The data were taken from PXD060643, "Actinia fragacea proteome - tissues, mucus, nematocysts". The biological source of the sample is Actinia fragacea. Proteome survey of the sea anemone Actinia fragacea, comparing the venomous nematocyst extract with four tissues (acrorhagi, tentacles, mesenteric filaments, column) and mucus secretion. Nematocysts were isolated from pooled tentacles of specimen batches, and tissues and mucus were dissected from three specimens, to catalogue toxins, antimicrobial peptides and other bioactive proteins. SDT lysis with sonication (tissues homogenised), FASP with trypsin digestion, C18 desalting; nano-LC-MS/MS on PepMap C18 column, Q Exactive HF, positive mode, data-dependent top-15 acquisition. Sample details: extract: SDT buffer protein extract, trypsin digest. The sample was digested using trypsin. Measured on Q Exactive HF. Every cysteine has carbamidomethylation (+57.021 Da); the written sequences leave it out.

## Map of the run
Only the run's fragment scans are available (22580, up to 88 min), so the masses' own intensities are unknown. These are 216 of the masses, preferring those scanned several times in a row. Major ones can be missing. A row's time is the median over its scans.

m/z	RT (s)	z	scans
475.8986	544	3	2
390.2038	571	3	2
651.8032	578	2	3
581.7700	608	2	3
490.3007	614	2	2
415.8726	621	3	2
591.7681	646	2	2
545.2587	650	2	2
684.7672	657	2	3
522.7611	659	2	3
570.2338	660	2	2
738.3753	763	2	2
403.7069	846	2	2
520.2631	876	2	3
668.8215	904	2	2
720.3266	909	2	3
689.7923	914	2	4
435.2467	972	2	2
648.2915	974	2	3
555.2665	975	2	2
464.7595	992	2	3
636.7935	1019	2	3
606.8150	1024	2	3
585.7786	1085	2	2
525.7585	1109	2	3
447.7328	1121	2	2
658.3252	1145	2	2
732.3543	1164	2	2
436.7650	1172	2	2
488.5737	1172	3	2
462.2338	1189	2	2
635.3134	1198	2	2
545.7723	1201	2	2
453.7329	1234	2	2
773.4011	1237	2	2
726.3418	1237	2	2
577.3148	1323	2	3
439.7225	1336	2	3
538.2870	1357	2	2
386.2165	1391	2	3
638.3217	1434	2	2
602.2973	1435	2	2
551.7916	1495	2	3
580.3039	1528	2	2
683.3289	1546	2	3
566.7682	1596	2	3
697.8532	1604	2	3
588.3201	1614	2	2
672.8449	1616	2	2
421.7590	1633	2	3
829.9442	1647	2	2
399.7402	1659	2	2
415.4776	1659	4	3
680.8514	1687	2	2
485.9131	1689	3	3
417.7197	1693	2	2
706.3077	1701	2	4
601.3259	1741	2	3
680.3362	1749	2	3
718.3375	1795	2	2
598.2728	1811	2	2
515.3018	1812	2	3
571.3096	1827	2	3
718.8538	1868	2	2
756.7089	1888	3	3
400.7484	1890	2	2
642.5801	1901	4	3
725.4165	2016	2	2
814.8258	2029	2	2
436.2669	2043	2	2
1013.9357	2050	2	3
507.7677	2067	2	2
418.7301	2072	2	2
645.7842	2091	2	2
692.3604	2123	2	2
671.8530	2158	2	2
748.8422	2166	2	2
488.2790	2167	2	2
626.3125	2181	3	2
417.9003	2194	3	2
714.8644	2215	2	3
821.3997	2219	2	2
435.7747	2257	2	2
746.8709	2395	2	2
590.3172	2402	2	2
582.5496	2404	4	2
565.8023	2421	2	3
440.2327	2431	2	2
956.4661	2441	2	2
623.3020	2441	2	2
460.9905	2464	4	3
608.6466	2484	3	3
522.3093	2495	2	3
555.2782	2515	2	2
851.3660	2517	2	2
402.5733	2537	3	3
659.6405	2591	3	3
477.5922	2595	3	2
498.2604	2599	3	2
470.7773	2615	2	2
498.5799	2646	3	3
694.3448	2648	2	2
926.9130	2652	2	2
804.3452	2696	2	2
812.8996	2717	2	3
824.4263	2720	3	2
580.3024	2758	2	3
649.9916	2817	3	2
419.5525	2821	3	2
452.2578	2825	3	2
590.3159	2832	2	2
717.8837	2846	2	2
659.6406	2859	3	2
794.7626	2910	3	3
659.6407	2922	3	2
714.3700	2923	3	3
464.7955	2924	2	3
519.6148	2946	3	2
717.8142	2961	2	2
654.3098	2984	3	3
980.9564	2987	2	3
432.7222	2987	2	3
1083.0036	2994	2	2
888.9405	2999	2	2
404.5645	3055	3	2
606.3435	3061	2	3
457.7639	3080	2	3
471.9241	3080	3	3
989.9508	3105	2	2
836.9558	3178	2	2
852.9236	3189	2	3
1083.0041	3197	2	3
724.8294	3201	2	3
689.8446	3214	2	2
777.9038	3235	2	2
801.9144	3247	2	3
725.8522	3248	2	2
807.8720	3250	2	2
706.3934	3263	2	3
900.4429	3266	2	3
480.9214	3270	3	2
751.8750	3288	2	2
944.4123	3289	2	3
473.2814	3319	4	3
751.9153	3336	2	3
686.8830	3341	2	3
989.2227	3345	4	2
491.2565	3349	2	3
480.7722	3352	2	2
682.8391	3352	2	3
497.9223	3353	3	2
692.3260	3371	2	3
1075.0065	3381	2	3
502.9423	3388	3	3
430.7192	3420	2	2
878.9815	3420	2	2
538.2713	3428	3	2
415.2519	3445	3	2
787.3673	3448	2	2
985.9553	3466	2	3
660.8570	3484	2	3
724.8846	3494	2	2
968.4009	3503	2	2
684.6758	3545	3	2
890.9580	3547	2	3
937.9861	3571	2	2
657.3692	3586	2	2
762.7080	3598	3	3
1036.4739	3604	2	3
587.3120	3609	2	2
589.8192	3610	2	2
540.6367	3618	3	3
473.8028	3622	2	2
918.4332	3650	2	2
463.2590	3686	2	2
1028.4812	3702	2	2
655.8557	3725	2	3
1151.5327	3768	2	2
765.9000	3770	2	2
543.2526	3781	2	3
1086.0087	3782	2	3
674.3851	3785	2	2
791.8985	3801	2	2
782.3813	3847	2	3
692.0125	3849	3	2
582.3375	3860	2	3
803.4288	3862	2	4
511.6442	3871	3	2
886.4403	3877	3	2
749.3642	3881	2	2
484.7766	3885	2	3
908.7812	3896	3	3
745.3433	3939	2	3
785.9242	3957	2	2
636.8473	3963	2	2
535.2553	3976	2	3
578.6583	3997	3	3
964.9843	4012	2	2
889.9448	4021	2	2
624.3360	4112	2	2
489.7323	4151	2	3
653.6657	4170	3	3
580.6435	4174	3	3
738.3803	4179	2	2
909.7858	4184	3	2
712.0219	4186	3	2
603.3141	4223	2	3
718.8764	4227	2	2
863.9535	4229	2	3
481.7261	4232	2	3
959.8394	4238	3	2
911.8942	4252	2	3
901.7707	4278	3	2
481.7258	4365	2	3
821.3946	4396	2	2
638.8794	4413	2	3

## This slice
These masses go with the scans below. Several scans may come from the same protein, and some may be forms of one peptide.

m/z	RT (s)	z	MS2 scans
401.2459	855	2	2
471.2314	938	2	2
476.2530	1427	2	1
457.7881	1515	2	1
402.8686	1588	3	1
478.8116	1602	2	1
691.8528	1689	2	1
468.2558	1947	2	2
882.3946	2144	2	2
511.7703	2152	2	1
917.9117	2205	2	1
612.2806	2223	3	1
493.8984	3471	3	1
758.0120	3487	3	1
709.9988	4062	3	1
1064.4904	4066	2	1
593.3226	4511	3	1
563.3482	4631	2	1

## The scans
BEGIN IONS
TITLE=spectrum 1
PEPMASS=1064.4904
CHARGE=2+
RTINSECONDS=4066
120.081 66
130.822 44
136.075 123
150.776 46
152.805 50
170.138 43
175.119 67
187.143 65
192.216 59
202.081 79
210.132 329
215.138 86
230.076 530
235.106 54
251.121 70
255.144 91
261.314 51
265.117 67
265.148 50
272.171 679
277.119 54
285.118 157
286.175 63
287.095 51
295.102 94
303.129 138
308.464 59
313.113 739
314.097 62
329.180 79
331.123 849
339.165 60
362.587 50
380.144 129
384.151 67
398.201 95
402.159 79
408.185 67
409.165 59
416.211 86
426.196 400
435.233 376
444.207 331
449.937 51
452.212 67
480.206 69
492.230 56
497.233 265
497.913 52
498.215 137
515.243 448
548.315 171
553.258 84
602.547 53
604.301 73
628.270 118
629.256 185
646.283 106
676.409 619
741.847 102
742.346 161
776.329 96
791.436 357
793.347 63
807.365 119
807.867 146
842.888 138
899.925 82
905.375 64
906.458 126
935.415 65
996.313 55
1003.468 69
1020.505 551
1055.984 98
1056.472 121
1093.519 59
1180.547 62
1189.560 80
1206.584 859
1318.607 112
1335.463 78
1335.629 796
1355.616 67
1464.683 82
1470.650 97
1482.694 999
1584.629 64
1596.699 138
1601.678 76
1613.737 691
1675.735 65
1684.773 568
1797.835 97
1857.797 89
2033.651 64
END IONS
What it could be:
- DNTLAMFEWNDDKLYPR, probability 99%
Annotated peaks: 175.119: y1+ +R; 272.171: y2+ +P; 435.233: y3+ +Y; 548.315: y4+ +L; 676.409: y5+ +K; 791.436: y6+ +D; 906.458: y7+ +D; 1020.505: y8+ +N; 1206.584: y9+ +W; 1335.629: y10+ +E; 1482.694: y11+ +F; 741.847: y11++; 1613.737: y12+ +M; 807.365: y12++; 1684.773: y13+ +A; 842.888: y13++; 1797.835: y14+ +L; 230.076: b2+ +DN; 331.123: b3+ +T; 444.207: b4+ +L; 515.243: b5+ +A; 646.283: b6+ +M; 793.347: b7+ +F; 255.144: y2-NH3+; 1003.468: y8-NH3+; 1189.560: y9-NH3+; 1318.607: y10-NH3+; 1464.683: y11-H2O+; 1596.699: y12-NH3+; 313.113: b3-H2O+; 314.097: b3-NH3+; 426.196: b4-H2O+; 497.233: b5-H2O+; 498.215: b5-NH3+; 628.270: b6-H2O+; 629.256: b6-NH3+; 776.329: b7-NH3+; 905.375: b8-NH3+; 1675.735: b14-H2O+; 202.081: a2+; 303.129: a3+; 416.211: a4+; 1055.984: precursor-NH3++; 187.143: TL-CO internal; 215.138: TL internal; 277.119: FE internal; 286.175: TLA internal; 329.180: NTL internal; 120.081: imm(F); 136.075: imm(Y); 742.346: y11++ isotope; 807.867: y12++ isotope

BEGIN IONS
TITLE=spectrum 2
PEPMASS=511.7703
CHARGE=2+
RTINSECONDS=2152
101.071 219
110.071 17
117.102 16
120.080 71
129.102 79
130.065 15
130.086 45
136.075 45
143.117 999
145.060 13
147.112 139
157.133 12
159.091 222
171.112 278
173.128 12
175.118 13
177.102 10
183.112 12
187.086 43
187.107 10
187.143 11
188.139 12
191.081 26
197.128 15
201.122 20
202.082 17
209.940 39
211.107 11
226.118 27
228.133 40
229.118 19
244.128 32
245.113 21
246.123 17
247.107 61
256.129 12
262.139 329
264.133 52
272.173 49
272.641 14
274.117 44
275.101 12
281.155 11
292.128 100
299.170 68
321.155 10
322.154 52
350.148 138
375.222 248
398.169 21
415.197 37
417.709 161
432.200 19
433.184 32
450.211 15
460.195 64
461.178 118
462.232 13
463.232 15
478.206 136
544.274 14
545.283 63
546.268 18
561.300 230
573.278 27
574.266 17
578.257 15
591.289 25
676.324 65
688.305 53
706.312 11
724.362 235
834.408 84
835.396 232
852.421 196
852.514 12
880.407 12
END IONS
What it could be:
- AVQYWIDK, probability 99%
Annotated peaks: 147.112: y1+ +K; 262.139: y2+ +D; 375.222: y3+ +I; 561.300: y4+ +W; 281.155: y4++; 724.362: y5+ +Y; 852.421: y6+ +Q; 171.112: b2+ +AV; 299.170: b3+ +Q; 462.232: b4+ +Y; 129.102: y1-H2O+; 130.086: y1-NH3+; 244.128: y2-H2O+; 245.113: y2-NH3+; 544.274: y4-NH3+; 272.641: y4-NH3++; 834.408: y6-H2O+; 835.396: y6-NH3+; 417.709: y6-H2O++; 143.117: a2+; 201.122: ID-CO internal; 228.133: VQ internal; 229.118: ID internal; 264.133: QY-CO internal; 292.128: QY internal; 322.154: YW-CO internal; 350.148: YW internal; 415.197: WID internal; 463.232: YWI internal; 478.206: QYW internal; 578.257: YWID internal; 591.289: QYWI internal; 101.071: imm(Q); 136.075: imm(Y); 159.091: imm(W)

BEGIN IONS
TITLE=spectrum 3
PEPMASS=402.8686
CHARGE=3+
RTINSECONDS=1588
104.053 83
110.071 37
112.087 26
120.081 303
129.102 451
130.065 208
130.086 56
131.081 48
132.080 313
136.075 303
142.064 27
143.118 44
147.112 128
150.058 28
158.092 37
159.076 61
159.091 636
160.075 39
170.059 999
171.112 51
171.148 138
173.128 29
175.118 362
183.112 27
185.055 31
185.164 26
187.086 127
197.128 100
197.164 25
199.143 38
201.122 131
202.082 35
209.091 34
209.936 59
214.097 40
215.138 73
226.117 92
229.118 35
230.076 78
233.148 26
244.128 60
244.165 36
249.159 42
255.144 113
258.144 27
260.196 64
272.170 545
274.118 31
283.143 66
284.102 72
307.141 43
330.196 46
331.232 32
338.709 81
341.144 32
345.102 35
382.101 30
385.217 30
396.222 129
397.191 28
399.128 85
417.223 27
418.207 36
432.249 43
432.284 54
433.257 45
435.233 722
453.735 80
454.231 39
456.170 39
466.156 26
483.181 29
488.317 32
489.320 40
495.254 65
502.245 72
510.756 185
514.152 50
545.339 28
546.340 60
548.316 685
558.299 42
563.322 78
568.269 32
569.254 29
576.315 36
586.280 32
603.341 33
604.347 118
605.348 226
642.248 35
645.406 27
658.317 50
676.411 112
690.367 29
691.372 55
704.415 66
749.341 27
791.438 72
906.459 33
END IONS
Relative to scan 1, this peptide measures about 921.38 Da lighter. The peaks in common include scan 1's y1+, y2+, y3+, y4+, y5+, y6+ and y7+.
What it could be:
- WNDDKLYPR, probability 99%
Annotated peaks: 175.118: y1+ +R; 272.170: y2+ +P; 435.233: y3+ +Y; 548.316: y4+ +L; 676.411: y5+ +K; 338.709: y5++; 791.438: y6+ +D; 396.222: y6++; 906.459: y7+ +D; 453.735: y7++; 510.756: y8++ +N; 158.092: y1-NH3+; 255.144: y2-NH3+; 417.223: y3-H2O+; 418.207: y3-NH3+; 330.196: y5-NH3++; 502.245: y8-NH3++; 284.102: b2-NH3+; 399.128: b3-NH3+; 514.152: b4-NH3+; 642.248: b5-NH3+; 397.191: precursor-NH3+++; 202.082: ND-CO internal; 230.076: ND internal; 244.128: DK internal; 345.102: NDD internal; 112.087: imm(R-NH3); 136.075: imm(Y); 159.091: imm(W)

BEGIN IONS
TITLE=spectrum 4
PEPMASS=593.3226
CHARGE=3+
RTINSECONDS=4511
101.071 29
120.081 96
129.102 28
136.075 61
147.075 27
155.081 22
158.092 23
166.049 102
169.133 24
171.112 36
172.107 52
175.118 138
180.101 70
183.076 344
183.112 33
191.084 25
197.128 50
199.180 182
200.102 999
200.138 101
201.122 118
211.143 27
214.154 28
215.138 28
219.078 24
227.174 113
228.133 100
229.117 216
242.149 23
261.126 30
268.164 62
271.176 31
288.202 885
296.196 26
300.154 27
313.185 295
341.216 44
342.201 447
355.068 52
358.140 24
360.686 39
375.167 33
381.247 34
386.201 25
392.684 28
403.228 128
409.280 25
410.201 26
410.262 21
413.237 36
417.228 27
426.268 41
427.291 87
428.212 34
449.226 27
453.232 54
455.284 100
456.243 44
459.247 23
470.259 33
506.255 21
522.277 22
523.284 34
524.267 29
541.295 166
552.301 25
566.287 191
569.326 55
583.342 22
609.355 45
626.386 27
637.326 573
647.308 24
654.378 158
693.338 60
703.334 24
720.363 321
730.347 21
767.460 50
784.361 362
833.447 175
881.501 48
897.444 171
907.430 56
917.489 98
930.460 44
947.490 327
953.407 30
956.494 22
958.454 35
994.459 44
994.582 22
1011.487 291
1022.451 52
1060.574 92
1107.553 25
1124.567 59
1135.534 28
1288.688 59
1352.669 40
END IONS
What it could be:
- AQILDLINLM(+15.99)AYDLR, probability 99%
Annotated peaks: 175.118: y1+ +R; 288.202: y2+ +L; 403.228: y3+ +D; 566.287: y4+ +Y; 637.326: y5+ +A; 784.361: y6+ +M(+15.99); 392.684: y6++; 897.444: y7+ +L; 449.226: y7++; 1011.487: y8+ +N; 1124.567: y9+ +I; 1352.669: y11+ +DL; 200.102: b2+ +AQ; 313.185: b3+ +I; 426.268: b4+ +L; 541.295: b5+ +D; 654.378: b6+ +L; 767.460: b7+ +I; 881.501: b8+ +N; 994.582: b9+ +L; 158.092: y1-NH3+; 271.176: y2-NH3+; 386.201: y3-NH3+; 720.363: y6-CH4SO+; 360.686: y6-CH4SO++; 833.447: y7-CH4SO+; 417.228: y7-CH4SO++; 947.490: y8-CH4SO+; 994.459: y8-NH3+; 1060.574: y9-CH4SO+; 1107.553: y9-NH3+; 1288.688: y11-CH4SO+; 183.076: b2-NH3+; 523.284: b5-H2O+; 524.267: b5-NH3+; 172.107: a2+; 626.386: a6+; 191.084: M(+15.99)A-CO internal; 199.180: IL-CO internal; 200.138: IN-CO internal; 201.122: LD-CO internal; 214.154: QI-CO internal; 219.078: M(+15.99)A internal; 227.174: IL internal; 228.133: IN internal; 229.117: LD internal; 242.149: QI internal; 261.126: LM(+15.99) internal; 341.216: LIN internal; 342.201: ILD internal; 375.167: NLM(+15.99) internal; 455.284: ILDL internal; 456.243: DLIN internal; 470.259: QILD internal; 101.071: imm(Q); 136.075: imm(Y)

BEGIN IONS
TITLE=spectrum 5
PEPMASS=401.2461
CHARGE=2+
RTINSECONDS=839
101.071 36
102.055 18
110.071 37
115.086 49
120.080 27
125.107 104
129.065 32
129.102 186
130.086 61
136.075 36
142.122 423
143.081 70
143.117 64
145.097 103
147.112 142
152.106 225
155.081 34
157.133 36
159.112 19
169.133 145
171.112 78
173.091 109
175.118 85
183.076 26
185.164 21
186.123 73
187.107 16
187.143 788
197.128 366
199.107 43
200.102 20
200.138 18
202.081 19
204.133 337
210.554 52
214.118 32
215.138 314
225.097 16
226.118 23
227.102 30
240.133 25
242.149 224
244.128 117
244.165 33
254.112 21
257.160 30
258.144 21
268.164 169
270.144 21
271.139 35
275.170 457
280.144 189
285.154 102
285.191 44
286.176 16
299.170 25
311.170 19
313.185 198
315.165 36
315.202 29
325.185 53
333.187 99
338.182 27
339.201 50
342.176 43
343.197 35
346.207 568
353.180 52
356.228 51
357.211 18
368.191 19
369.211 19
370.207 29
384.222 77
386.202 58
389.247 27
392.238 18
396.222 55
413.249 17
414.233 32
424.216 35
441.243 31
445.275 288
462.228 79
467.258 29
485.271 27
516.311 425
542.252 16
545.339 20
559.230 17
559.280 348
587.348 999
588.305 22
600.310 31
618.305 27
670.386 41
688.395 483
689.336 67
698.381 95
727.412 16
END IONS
What it could be:
- LTAAVAAGK, probability 99%
Annotated peaks: 147.112: y1+ +K; 204.133: y2+ +G; 275.170: y3+ +A; 346.207: y4+ +A; 445.275: y5+ +V; 516.311: y6+ +A; 587.348: y7+ +A; 688.395: y8+ +T; 215.138: b2+ +LT; 286.176: b3+ +A; 357.211: b4+ +A; 129.102: y1-H2O+; 130.086: y1-NH3+; 186.123: y2-H2O+; 187.107: y2-NH3+; 257.160: y3-H2O+; 258.144: y3-NH3+; 670.386: y8-H2O+; 197.128: b2-H2O+; 268.164: b3-H2O+; 339.201: b4-H2O+; 187.143: a2+; 392.238: precursor-H2O++; 101.071: AG-CO internal; 115.086: AA-CO internal; 129.065: AG internal; 143.081: AA internal; 143.117: AV-CO internal; 145.097: TA-CO internal; 155.081: TA-H2O internal; 171.112: AV internal; 173.091: TA internal; 200.102: AAG internal; 226.118: TAA-H2O internal; 242.149: AAV internal; 244.128: TAA internal; 299.170: VAAG internal; 313.185: AAVA internal; 343.197: TAAV internal

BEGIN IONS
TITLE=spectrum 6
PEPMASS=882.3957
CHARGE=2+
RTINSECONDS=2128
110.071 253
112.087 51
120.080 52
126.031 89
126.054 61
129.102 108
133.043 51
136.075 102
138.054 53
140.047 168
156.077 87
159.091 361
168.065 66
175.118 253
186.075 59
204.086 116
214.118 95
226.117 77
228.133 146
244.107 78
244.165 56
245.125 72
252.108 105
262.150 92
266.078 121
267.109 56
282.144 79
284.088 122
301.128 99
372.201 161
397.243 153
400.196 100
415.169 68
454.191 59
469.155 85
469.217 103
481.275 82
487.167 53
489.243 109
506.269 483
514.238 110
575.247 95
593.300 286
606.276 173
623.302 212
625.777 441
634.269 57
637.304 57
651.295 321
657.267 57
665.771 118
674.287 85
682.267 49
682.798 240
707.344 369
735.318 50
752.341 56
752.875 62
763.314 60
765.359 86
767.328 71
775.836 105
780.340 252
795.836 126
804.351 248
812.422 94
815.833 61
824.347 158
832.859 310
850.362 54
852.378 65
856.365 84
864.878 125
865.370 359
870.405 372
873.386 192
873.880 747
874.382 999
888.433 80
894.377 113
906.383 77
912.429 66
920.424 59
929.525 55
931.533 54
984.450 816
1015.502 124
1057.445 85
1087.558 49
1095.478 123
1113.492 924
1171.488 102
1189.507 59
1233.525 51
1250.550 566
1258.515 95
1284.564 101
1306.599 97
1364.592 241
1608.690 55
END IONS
What it could be:
- VGGWNHENYNSPFSR, probability 99%
Annotated peaks: 175.118: y1+ +R; 262.150: y2+ +S; 506.269: y4+ +PF; 593.300: y5+ +S; 707.344: y6+ +N; 870.405: y7+ +Y; 984.450: y8+ +N; 1113.492: y9+ +E; 1250.550: y10+ +H; 625.777: y10++; 1364.592: y11+ +N; 682.798: y11++; 775.836: y12++ +W; 804.351: y13++ +G; 832.859: y14++ +G; 214.118: b3+ +VGG; 400.196: b4+ +W; 514.238: b5+ +N; 651.295: b6+ +H; 780.340: b7+ +E; 894.377: b8+ +N; 1057.445: b9+ +Y; 1171.488: b10+ +N; 1258.515: b11+ +S; 245.125: y2-NH3+; 489.243: y4-NH3+; 1095.478: y9-H2O+; 1233.525: y10-NH3+; 674.287: y11-NH3++; 767.328: y12-NH3++; 795.836: y13-NH3++; 824.347: y14-NH3++; 634.269: b6-NH3+; 763.314: b7-NH3+; 129.102: a2+; 372.201: a4+; 623.302: a6+; 752.341: a7+; 873.386: precursor-H2O++; 873.880: precursor-NH3++; 244.107: GW internal; 252.108: NH internal; 267.109: HE internal; 301.128: WN internal; 415.169: GGWN internal; 110.071: imm(H); 112.087: imm(R-NH3); 120.080: imm(F); 136.075: imm(Y); 159.091: imm(W); 874.382: precursor-NH3++ isotope

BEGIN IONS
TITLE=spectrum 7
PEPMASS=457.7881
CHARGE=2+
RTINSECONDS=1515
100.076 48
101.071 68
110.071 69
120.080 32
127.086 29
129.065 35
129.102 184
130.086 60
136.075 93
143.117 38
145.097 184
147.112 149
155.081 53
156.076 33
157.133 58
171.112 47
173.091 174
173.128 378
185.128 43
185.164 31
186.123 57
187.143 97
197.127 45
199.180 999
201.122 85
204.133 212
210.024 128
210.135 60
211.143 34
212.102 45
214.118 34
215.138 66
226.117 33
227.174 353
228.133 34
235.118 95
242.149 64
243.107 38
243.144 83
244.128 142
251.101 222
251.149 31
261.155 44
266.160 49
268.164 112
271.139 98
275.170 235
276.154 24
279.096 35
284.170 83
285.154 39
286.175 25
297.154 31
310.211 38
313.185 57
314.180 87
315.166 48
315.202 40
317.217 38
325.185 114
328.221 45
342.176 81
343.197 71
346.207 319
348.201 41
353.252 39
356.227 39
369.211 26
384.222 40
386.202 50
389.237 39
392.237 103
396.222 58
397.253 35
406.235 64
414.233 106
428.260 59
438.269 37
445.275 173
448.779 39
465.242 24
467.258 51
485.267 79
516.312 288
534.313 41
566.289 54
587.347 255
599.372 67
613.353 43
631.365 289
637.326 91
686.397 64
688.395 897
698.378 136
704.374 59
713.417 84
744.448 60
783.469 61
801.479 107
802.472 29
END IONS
Against scan 5, the neutral mass is about 113.08 Da heavier. Shared peaks include scan 5's y1+, y2+, y3+, y4+, y5+, y6+, y7+ and y8+. Moved by the same mass: scan 5's b2+ to 328.221 (b3+ here).
What it could be:
- LLTAAVAAGK, probability 99%
Annotated peaks: 147.112: y1+ +K; 204.133: y2+ +G; 275.170: y3+ +A; 346.207: y4+ +A; 445.275: y5+ +V; 516.312: y6+ +A; 587.347: y7+ +A; 688.395: y8+ +T; 801.479: y9+ +L; 227.174: b2+ +LL; 328.221: b3+ +T; 129.102: y1-H2O+; 130.086: y1-NH3+; 186.123: y2-H2O+; 783.469: y9-H2O+; 392.237: y9-H2O++; 310.211: b3-H2O+; 199.180: a2+; 448.779: precursor-H2O++; 101.071: AG-CO internal; 129.065: AG internal; 143.117: AV-CO internal; 145.097: TA-CO internal; 155.081: TA-H2O internal; 171.112: AV internal; 173.091: TA internal; 187.143: LT-CO internal; 197.127: LT-H2O internal; 215.138: LT internal; 226.117: TAA-H2O internal; 242.149: AAV internal; 244.128: TAA internal; 268.164: LTA-H2O internal; 286.175: LTA internal; 313.185: AAVA internal; 343.197: TAAV internal

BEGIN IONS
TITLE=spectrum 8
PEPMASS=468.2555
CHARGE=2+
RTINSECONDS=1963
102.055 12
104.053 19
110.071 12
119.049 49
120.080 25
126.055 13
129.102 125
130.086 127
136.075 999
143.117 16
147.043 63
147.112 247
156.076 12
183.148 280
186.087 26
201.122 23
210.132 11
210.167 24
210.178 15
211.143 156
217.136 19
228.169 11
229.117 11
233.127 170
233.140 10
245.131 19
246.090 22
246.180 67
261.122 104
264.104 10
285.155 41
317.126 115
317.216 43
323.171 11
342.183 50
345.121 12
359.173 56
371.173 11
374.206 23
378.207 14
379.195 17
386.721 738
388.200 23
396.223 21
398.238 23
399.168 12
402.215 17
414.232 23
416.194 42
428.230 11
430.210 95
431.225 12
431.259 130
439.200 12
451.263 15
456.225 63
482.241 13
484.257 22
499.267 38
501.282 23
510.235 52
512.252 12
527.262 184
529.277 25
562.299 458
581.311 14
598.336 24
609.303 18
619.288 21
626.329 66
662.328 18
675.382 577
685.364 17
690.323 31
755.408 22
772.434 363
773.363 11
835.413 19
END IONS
What it could be:
- YPLMNAVK, probability 99%
Annotated peaks: 147.112: y1+ +K; 246.180: y2+ +V; 317.216: y3+ +A; 431.259: y4+ +N; 562.299: y5+ +M; 675.382: y6+ +L; 772.434: y7+ +P; 386.721: y7++; 261.122: b2+ +YP; 374.206: b3+ +L; 619.288: b5+ +MN; 690.323: b6+ +A; 129.102: y1-H2O+; 130.086: y1-NH3+; 228.169: y2-H2O+; 414.232: y4-NH3+; 755.408: y7-NH3+; 378.207: y7-NH3++; 233.127: a2+; 662.328: a6+; 183.148: PL-CO internal; 186.087: NA internal; 211.143: PL internal; 217.136: LM-CO internal; 245.131: LM internal; 246.090: MN internal; 285.155: NAV internal; 317.126: MNA internal; 342.183: PLM internal; 359.173: LMN internal; 416.194: MNAV internal; 430.210: LMNA internal; 456.225: PLMN internal; 527.262: PLMNA internal; 626.329: PLMNAV internal; 104.053: imm(M); 136.075: imm(Y)

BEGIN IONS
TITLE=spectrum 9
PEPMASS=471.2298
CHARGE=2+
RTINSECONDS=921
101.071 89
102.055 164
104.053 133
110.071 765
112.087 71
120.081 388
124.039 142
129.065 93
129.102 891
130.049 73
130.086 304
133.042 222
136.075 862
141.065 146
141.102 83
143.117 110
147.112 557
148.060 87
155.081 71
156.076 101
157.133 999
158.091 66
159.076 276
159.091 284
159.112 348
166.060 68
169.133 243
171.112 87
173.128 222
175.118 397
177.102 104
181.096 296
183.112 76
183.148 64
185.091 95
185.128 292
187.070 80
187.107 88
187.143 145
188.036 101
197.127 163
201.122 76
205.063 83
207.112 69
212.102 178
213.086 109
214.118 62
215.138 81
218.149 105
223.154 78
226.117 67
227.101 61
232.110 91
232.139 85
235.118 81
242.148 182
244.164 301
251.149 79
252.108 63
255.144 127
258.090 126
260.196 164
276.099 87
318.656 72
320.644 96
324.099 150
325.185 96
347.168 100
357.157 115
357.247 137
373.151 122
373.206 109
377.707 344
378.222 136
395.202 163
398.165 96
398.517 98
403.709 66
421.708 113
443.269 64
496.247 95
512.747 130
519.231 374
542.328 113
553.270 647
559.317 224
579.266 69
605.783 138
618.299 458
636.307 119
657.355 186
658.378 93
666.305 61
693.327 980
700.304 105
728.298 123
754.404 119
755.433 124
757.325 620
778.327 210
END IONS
What it could be:
- ALGM(+15.99)GTYGR, probability 99%
Annotated peaks: 175.118: y1+ +R; 232.139: y2+ +G; 395.202: y3+ +Y; 496.247: y4+ +T; 553.270: y5+ +G; 700.304: y6+ +M(+15.99); 757.325: y7+ +G; 185.128: b2+ +AL; 242.148: b3+ +G; 158.091: y1-NH3+; 636.307: y6-CH4SO+; 693.327: y7-CH4SO+; 325.185: b4-CH4SO+; 157.133: a2+; 104.053: imm(M); 112.087: imm(R-NH3); 136.075: imm(Y)

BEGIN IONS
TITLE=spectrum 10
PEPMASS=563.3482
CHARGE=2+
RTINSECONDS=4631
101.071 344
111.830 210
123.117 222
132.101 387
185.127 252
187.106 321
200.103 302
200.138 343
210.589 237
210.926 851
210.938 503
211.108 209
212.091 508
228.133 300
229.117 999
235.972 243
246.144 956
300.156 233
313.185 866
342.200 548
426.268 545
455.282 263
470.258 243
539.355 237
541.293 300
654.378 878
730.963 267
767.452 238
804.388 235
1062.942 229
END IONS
What it could be:
- IAQILDLINL, probability 99%
Annotated peaks: 132.101: y1+ +L; 246.144: y2+ +N; 185.127: b2+ +IA; 313.185: b3+ +Q; 426.268: b4+ +I; 539.355: b5+ +L; 654.378: b6+ +D; 228.133: y2-H2O+; 229.117: y2-NH3+; 342.200: y3-NH3+; 455.282: y4-NH3+; 200.103: AQ internal; 470.258: QILD internal; 101.071: imm(Q)

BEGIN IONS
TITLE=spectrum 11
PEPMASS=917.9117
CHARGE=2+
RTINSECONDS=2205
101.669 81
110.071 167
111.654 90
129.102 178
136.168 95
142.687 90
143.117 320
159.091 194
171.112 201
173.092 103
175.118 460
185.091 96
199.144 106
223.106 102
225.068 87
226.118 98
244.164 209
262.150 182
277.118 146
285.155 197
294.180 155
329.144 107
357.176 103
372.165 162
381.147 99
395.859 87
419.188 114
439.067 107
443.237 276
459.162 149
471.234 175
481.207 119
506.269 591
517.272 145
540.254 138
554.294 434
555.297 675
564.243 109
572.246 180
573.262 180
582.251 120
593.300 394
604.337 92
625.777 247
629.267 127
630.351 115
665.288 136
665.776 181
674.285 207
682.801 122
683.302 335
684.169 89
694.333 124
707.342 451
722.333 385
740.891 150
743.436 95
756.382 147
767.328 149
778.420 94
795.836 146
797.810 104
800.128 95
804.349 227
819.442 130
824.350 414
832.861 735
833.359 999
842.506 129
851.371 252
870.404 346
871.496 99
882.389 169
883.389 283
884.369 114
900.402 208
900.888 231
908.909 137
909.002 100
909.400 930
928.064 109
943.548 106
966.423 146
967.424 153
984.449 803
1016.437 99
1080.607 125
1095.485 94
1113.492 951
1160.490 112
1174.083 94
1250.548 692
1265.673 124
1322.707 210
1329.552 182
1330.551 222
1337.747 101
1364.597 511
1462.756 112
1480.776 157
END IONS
Compared with scan 6, the neutral mass is about 71.03 Da heavier. Recurring here: scan 6's y8+, y9+, y10+, y10++, y11+, y11++, y13++ and y14++. Shifted by that mass: scan 6's b3+ to 285.155 (b4+ here), b4+ to 471.234 (b5+ here), b6+ to 722.333 (b7+ here), b7+ to 851.371 (b8+ here), b11+ to 1329.552 (b12+ here).
What it could be:
- AVGGWNHENYNSPFSR, probability 99%
Annotated peaks: 175.118: y1+ +R; 262.150: y2+ +S; 506.269: y4+ +PF; 593.300: y5+ +S; 707.342: y6+ +N; 870.404: y7+ +Y; 984.449: y8+ +N; 1113.492: y9+ +E; 1250.548: y10+ +H; 625.777: y10++; 1364.597: y11+ +N; 682.801: y11++; 804.349: y13++ +GW; 832.861: y14++ +G; 882.389: y15++ +V; 171.112: b2+ +AV; 285.155: b4+ +GG; 471.234: b5+ +W; 722.333: b7+ +NH; 851.371: b8+ +E; 1329.552: b12+; 665.288: b12++; 967.424: y8-NH3+; 1095.485: y9-H2O+; 674.285: y11-NH3++; 767.328: y12-NH3++; 795.836: y13-NH3++; 824.350: y14-NH3++; 833.359: b8-H2O+; 143.117: a2+; 443.237: a5+; 908.909: precursor-H2O++; 909.400: precursor-NH3++; 185.091: SP internal; 381.147: NHE internal; 419.188: SPFS internal; 110.071: imm(H); 159.091: imm(W); 1330.551: b12+ isotope

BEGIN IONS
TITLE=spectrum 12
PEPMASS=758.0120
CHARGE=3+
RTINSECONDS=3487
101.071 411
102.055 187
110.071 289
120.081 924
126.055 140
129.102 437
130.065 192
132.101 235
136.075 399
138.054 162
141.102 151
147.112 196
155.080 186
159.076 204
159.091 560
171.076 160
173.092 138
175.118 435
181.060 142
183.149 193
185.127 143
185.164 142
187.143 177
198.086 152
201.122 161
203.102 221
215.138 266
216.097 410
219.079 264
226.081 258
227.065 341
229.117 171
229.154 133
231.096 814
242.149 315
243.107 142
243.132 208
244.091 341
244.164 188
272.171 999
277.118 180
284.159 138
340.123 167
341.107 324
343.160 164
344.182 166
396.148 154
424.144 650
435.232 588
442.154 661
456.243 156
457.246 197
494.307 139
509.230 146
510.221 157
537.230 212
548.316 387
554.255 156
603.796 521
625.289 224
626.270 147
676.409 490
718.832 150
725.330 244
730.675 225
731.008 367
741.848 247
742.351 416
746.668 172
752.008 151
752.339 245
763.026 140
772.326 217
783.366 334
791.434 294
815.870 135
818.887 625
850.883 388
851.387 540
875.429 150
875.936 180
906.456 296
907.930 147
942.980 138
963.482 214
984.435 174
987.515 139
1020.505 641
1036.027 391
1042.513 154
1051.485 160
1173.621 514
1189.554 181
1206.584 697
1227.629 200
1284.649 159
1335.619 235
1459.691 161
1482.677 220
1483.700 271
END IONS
Against scan 1, this peptide measures about 144.05 Da heavier. Shared peaks include scan 1's y5+, y6+, y7+, y8+, y9+, y10+, y11+ and y11++.
What it could be:
- QDNTLAM(+15.99)FEWNDDKLYPR, probability 90%
Annotated peaks: 175.118: y1+ +R; 272.171: y2+ +P; 435.232: y3+ +Y; 548.316: y4+ +L; 676.409: y5+ +K; 791.434: y6+ +D; 906.456: y7+ +D; 1020.505: y8+ +N; 1206.584: y9+ +W; 603.796: y9++; 1335.619: y10+ +E; 1482.677: y11+ +F; 741.848: y11++; 850.883: y13++ +AM(+15.99); 244.091: b2+ +QD; 1189.554: y9-NH3+; 818.887: y13-CH4SO++; 226.081: b2-H2O+; 227.065: b2-NH3+; 340.123: b3-H2O+; 341.107: b3-NH3+; 442.154: b4-NH3+; 554.255: b5-H2O+; 625.289: b6-H2O+; 626.270: b6-NH3+; 772.326: b7-H2O+; 101.071: a1+; 216.097: a2+; 752.008: precursor-H2O+++; 752.339: precursor-NH3+++; 185.127: LA internal; 187.143: TL-CO internal; 215.138: TL internal; 219.079: AM(+15.99) internal; 277.118: FE internal; 102.055: imm(E); 120.081: imm(F); 136.075: imm(Y); 159.091: imm(W); 742.351: y11++ isotope; 851.387: y13++ isotope

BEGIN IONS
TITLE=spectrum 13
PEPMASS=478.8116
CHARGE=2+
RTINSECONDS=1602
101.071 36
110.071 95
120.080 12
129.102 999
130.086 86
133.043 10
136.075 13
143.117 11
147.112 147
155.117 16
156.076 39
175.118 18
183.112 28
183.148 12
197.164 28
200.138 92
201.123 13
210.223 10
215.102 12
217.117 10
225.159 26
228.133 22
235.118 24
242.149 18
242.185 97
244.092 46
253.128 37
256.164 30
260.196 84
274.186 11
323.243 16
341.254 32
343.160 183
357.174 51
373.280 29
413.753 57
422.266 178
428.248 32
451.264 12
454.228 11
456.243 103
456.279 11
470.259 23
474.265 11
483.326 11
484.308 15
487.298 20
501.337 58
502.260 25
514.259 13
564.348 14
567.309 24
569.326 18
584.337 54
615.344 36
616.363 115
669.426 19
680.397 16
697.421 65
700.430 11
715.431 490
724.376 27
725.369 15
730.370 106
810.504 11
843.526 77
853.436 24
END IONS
What it could be:
- LKVDQIIK, probability 99%
Annotated peaks: 147.112: y1+ +K; 260.196: y2+ +I; 373.280: y3+ +I; 501.337: y4+ +Q; 616.363: y5+ +D; 715.431: y6+ +V; 843.526: y7+ +K; 422.266: y7++; 242.185: b2+ +LK; 341.254: b3+ +V; 456.279: b4+ +D; 584.337: b5+ +Q; 697.421: b6+ +I; 810.504: b7+ +I; 129.102: y1-H2O+; 130.086: y1-NH3+; 483.326: y4-H2O+; 484.308: y4-NH3+; 413.753: y7-NH3++; 225.159: b2-NH3+; 323.243: b3-H2O+; 567.309: b5-NH3+; 680.397: b6-NH3+; 669.426: a6+; 215.102: VD internal; 242.149: QI internal; 244.092: DQ internal; 343.160: VDQ internal; 357.174: DQI internal; 456.243: VDQI internal; 470.259: DQII internal; 101.071: imm(Q)

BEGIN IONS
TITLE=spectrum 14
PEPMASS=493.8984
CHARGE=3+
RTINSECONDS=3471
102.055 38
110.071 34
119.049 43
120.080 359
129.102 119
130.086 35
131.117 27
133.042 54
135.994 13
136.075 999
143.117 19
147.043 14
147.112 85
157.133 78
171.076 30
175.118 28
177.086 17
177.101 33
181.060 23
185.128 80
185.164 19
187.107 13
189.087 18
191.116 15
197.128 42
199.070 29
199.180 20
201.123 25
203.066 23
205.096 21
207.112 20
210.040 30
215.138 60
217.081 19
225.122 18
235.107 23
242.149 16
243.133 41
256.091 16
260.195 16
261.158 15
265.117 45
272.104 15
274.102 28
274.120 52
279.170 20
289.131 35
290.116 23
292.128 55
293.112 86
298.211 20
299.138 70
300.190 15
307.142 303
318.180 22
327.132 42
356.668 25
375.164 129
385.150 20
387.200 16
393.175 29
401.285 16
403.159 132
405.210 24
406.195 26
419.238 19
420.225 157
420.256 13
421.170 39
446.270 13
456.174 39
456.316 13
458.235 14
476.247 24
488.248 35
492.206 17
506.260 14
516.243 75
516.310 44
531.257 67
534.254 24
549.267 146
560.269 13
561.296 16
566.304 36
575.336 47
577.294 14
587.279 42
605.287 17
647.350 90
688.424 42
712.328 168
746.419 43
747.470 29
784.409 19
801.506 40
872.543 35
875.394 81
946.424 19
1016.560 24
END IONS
What it could be:
- ESGFLAYYEICK, probability 99%
Annotated peaks: 147.112: y1+ +K; 307.142: y2+ +C; 420.225: y3+ +I; 549.267: y4+ +E; 712.328: y5+ +Y; 356.668: y5++; 875.394: y6+ +Y; 946.424: y7+ +A; 217.081: b2+ +ES; 274.102: b3+ +G; 421.170: b4+ +F; 534.254: b5+ +L; 605.287: b6+ +A; 129.102: y1-H2O+; 130.086: y1-NH3+; 289.131: y2-H2O+; 290.116: y2-NH3+; 531.257: y4-H2O+; 199.070: b2-H2O+; 256.091: b3-H2O+; 403.159: b4-H2O+; 516.243: b5-H2O+; 587.279: b6-H2O+; 102.055: a1+; 189.087: a2+; 393.175: a4+; 506.260: a5+; 577.294: a6+; 157.133: LA-CO internal; 177.101: GF-CO internal; 185.128: LA internal; 205.096: GF internal; 207.112: AY-CO internal; 215.138: EI-CO internal; 225.122: EI-H2O internal; 235.107: AY internal; 243.133: EI internal; 261.158: FL internal; 265.117: YE-CO internal; 274.120: IC internal; 292.128: SGF internal; 293.112: YE internal; 299.138: YY-CO internal; 318.180: GFL internal; 327.132: YY internal; 405.210: SGFL internal; 406.195: YEI internal; 456.174: YYE internal; 120.080: imm(F); 133.042: imm(C(cam)); 136.075: imm(Y)

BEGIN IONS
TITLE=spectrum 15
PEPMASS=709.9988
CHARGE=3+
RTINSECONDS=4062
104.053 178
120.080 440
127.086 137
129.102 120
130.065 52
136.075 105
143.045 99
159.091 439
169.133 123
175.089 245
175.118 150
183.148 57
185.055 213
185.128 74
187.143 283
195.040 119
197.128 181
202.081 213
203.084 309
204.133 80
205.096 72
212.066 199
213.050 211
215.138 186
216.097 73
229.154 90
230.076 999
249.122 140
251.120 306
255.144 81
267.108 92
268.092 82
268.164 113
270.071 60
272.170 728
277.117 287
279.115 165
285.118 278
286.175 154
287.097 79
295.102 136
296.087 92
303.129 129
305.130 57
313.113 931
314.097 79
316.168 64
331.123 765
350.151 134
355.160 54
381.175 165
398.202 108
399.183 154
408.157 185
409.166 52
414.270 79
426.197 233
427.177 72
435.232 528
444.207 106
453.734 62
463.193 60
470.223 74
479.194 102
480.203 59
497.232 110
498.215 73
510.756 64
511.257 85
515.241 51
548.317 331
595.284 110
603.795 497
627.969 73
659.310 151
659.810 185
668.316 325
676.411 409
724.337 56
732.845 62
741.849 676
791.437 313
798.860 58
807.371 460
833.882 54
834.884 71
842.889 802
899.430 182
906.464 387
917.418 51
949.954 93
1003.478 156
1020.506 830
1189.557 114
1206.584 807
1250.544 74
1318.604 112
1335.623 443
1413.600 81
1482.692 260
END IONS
Same neutral mass as scan 1, in a different charge state and at about the same time. Shared peaks include that scan's y7+, y8+, y9+, y10+, y11+, y11++, y12++ and y13++.
What it could be:
- DNTLAMFEWNDDKLYPR, probability 99%
Annotated peaks: 175.118: y1+ +R; 272.170: y2+ +P; 435.232: y3+ +Y; 548.317: y4+ +L; 676.411: y5+ +K; 791.437: y6+ +D; 906.464: y7+ +D; 453.734: y7++; 1020.506: y8+ +N; 510.756: y8++; 1206.584: y9+ +W; 603.795: y9++; 1335.623: y10+ +E; 668.316: y10++; 1482.692: y11+ +F; 741.849: y11++; 807.371: y12++ +M; 842.889: y13++ +A; 899.430: y14++ +L; 949.954: y15++ +T; 230.076: b2+ +DN; 331.123: b3+ +T; 444.207: b4+ +L; 515.241: b5+ +A; 255.144: y2-NH3+; 1003.478: y8-NH3+; 1189.557: y9-NH3+; 595.284: y9-NH3++; 1318.604: y10-NH3+; 659.310: y10-H2O++; 732.845: y11-H2O++; 798.860: y12-NH3++; 833.882: y13-H2O++; 212.066: b2-H2O+; 213.050: b2-NH3+; 313.113: b3-H2O+; 314.097: b3-NH3+; 426.197: b4-H2O+; 427.177: b4-NH3+; 497.232: b5-H2O+; 498.215: b5-NH3+; 202.081: a2+; 303.129: a3+; 175.089: AM-CO internal; 185.128: LA internal; 187.143: TL-CO internal; 197.128: TL-H2O internal; 203.084: AM internal; 215.138: TL internal; 216.097: NT internal; 249.122: FE-CO internal; 251.120: MF-CO internal; 268.164: TLA-H2O internal; 277.117: FE internal; 279.115: MF internal; 286.175: TLA internal; 316.168: LAM internal; 350.151: AMF internal; 408.157: MFE internal; 463.193: FEW internal; 479.194: AMFE internal; 104.053: imm(M); 120.080: imm(F); 136.075: imm(Y); 159.091: imm(W); 659.810: y10-H2O++ isotope

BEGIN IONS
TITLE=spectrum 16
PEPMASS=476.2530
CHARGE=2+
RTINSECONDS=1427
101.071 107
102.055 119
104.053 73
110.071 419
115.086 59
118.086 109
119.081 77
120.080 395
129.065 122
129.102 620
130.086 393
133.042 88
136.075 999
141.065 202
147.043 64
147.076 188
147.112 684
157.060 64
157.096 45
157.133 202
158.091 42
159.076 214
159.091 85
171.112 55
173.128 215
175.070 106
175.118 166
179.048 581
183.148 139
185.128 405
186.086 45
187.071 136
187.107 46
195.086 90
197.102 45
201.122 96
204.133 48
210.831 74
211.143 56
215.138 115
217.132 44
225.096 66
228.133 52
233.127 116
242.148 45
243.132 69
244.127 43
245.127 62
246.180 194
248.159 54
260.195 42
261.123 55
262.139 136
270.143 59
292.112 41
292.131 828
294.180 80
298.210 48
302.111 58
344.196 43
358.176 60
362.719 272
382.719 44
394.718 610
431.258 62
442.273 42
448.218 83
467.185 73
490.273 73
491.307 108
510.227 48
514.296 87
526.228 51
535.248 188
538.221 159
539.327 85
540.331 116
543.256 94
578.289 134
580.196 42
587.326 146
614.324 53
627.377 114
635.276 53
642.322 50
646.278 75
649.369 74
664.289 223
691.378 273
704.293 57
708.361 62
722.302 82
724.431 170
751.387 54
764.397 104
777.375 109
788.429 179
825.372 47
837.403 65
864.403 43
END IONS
Against scan 8, the neutral mass is about 16.00 Da heavier. The peaks in common include that scan's b2+, y1+, y2+ and y4+. Moved by the same mass, divided by the ion's charge: scan 8's b5+ to 635.276, y5+ to 578.289, y6+ to 691.378, y7+ to 788.429, y7++ to 394.718.
What it could be:
- YPLM(+15.99)NAVK, probability 99%
Annotated peaks: 147.112: y1+ +K; 246.180: y2+ +V; 431.258: y4+ +NA; 578.289: y5+ +M(+15.99); 691.378: y6+ +L; 788.429: y7+ +P; 394.718: y7++; 261.123: b2+ +YP; 635.276: b5+ +LM(+15.99)N; 129.102: y1-H2O+; 130.086: y1-NH3+; 514.296: y5-CH4SO+; 627.377: y6-CH4SO+; 724.431: y7-CH4SO+; 362.719: y7-CH4SO++; 642.322: b6-CH4SO+; 233.127: a2+; 358.176: PLM(+15.99) internal; 543.256: PLM(+15.99)NA internal; 104.053: imm(M); 136.075: imm(Y)

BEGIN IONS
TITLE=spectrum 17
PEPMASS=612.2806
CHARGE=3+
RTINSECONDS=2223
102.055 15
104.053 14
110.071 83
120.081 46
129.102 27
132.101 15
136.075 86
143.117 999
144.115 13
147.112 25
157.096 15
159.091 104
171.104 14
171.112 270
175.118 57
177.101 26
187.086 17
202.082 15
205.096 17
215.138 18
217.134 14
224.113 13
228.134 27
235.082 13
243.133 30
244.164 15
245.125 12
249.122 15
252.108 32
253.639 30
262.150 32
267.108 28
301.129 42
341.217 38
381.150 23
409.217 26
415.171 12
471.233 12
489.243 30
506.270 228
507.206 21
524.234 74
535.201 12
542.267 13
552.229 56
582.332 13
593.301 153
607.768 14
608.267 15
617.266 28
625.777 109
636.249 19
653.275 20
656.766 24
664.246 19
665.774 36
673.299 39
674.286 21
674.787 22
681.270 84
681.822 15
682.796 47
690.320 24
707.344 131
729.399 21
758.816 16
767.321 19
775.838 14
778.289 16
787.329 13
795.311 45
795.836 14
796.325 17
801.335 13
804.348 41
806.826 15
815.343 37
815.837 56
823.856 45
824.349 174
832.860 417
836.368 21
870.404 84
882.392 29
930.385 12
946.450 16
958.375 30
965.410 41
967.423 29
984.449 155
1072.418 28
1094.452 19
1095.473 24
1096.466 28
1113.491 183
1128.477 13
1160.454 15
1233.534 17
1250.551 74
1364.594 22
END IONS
The same neutral mass as scan 11, in a different charge state and at about the same time. Shared peaks include scan 11's y9+, y10+, y10++, y11+, y11++, y13++, y14++ and y15++.
What it could be:
- AVGGWNHENYNSPFSR, probability 99%
Annotated peaks: 175.118: y1+ +R; 262.150: y2+ +S; 409.217: y3+ +F; 506.270: y4+ +P; 253.639: y4++; 593.301: y5+ +S; 707.344: y6+ +N; 870.404: y7+ +Y; 984.449: y8+ +N; 1113.491: y9+ +E; 1250.551: y10+ +H; 625.777: y10++; 1364.594: y11+ +N; 682.796: y11++; 775.838: y12++ +W; 804.348: y13++ +G; 832.860: y14++ +G; 882.392: y15++ +V; 171.112: b2+ +AV; 228.134: b3+ +G; 471.233: b5+ +GW; 965.410: b9+; 1128.477: b10+ +Y; 245.125: y2-NH3+; 489.243: y4-NH3+; 690.320: y6-NH3+; 967.423: y8-NH3+; 1095.473: y9-H2O+; 1096.466: y9-NH3+; 617.266: y10-NH3++; 674.286: y11-NH3++; 767.321: y12-NH3++; 795.836: y13-NH3++; 823.856: y14-H2O++; 824.349: y14-NH3++; 656.766: b12-NH3++; 143.117: a2+; 129.102: VG-CO internal; 157.096: VG internal; 202.082: NS internal; 224.113: NH-CO internal; 252.108: NH internal; 267.108: HE internal; 301.129: WN internal; 381.150: NHE internal; 415.171: GGWN internal; 102.055: imm(E); 110.071: imm(H); 120.081: imm(F); 136.075: imm(Y); 159.091: imm(W); 674.787: y11-NH3++ isotope

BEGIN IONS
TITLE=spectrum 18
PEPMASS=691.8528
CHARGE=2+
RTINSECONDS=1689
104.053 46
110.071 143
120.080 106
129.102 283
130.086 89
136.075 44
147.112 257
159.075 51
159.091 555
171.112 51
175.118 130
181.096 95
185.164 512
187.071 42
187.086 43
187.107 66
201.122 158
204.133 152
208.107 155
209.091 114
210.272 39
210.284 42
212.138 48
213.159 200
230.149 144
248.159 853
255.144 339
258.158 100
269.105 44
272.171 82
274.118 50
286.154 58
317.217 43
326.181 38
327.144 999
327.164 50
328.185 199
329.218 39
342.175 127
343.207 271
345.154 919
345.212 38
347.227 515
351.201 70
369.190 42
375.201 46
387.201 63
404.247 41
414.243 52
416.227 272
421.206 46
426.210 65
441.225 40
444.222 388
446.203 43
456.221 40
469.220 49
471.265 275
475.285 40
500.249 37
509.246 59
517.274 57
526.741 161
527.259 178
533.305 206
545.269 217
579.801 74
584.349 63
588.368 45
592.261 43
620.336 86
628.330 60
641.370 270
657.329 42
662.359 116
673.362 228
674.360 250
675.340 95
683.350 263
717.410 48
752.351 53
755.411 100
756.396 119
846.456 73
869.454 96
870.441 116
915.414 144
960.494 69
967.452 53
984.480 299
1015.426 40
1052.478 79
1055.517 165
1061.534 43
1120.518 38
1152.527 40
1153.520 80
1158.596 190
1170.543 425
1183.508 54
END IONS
What it could be:
- LVN(+0.98)ANDNGLGAPAR, probability 98%
Annotated peaks: 175.118: y1+ +R; 343.207: y3+ +PA; 414.243: y4+ +A; 471.265: y5+ +G; 584.349: y6+ +L; 641.370: y7+ +G; 755.411: y8+ +N; 870.441: y9+ +D; 984.480: y10+ +N; 1055.517: y11+ +A; 1170.543: y12+ +N(+0.98); 213.159: b2+ +LV; 328.185: b3+ +N(+0.98); 326.181: y3-NH3+; 967.452: y10-NH3+; 1152.527: y12-H2O+; 1153.520: y12-NH3+; 1120.518: b12-NH3+; 185.164: a2+; 342.175: NGLG internal

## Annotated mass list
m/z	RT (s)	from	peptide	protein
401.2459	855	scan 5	LTAAVAAGK	Acidic mammalian chitinase-like (A0A6P8J1N3)
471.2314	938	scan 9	ALGM(+15.99)GTYGR	Acidic mammalian chitinase-like (A0A6P8J1N3)
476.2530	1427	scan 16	YPLM(+15.99)NAVK	Acidic mammalian chitinase-like (A0A6P8J1N3)
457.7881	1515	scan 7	LLTAAVAAGK	Acidic mammalian chitinase-like (A0A6P8J1N3)
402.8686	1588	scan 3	WNDDKLYPR	Acidic mammalian chitinase-like (A0A6P8J1N3)
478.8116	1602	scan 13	LKVDQIIK	Acidic mammalian chitinase-like (A0A6P8J1N3)
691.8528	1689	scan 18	LVN(+0.98)ANDNGLGAPAR	Acidic mammalian chitinase-like (A0A6P8J1N3)
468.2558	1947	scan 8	YPLMNAVK	Acidic mammalian chitinase-like (A0A6P8J1N3)
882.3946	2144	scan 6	VGGWNHENYNSPFSR	Acidic mammalian chitinase-like (A0A6P8J1N3)
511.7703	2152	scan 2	AVQYWIDK	Acidic mammalian chitinase-like (A0A6P8J1N3)
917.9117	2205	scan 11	AVGGWNHENYNSPFSR	Acidic mammalian chitinase-like (A0A6P8J1N3)
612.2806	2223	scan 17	AVGGWNHENYNSPFSR	Acidic mammalian chitinase-like (A0A6P8J1N3)
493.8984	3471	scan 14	ESGFLAYYEICK	Acidic mammalian chitinase-like (A0A6P8J1N3)
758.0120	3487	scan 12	QDNTLAM(+15.99)FEWNDDKLYPR	Acidic mammalian chitinase-like (A0A6P8J1N3)
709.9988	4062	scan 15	DNTLAMFEWNDDKLYPR	Acidic mammalian chitinase-like (A0A6P8J1N3)
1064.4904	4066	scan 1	DNTLAMFEWNDDKLYPR	Acidic mammalian chitinase-like (A0A6P8J1N3)
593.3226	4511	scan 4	AQILDLINLM(+15.99)AYDLR	Acidic mammalian chitinase-like (A0A6P8J1N3)
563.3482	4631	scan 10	IAQILDLINL	Acidic mammalian chitinase-like (A0A6P8J1N3)

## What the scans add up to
- Scans 1, 2, 3, 4, 5, 6, 7, 8, 9, 10, 11, 12, 13, 14, 15, 16, 17 and 18: 15 peptides of Acidic mammalian chitinase-like (LOC116307680, A0A6P8J1N3, Actinia tenebrosa). These scans cover residues 60-77, 93-108, 182-191, 203-218, 244-251, 259-267, 271-284, 295-306, 341-348 and 375-382 of its 453 residues.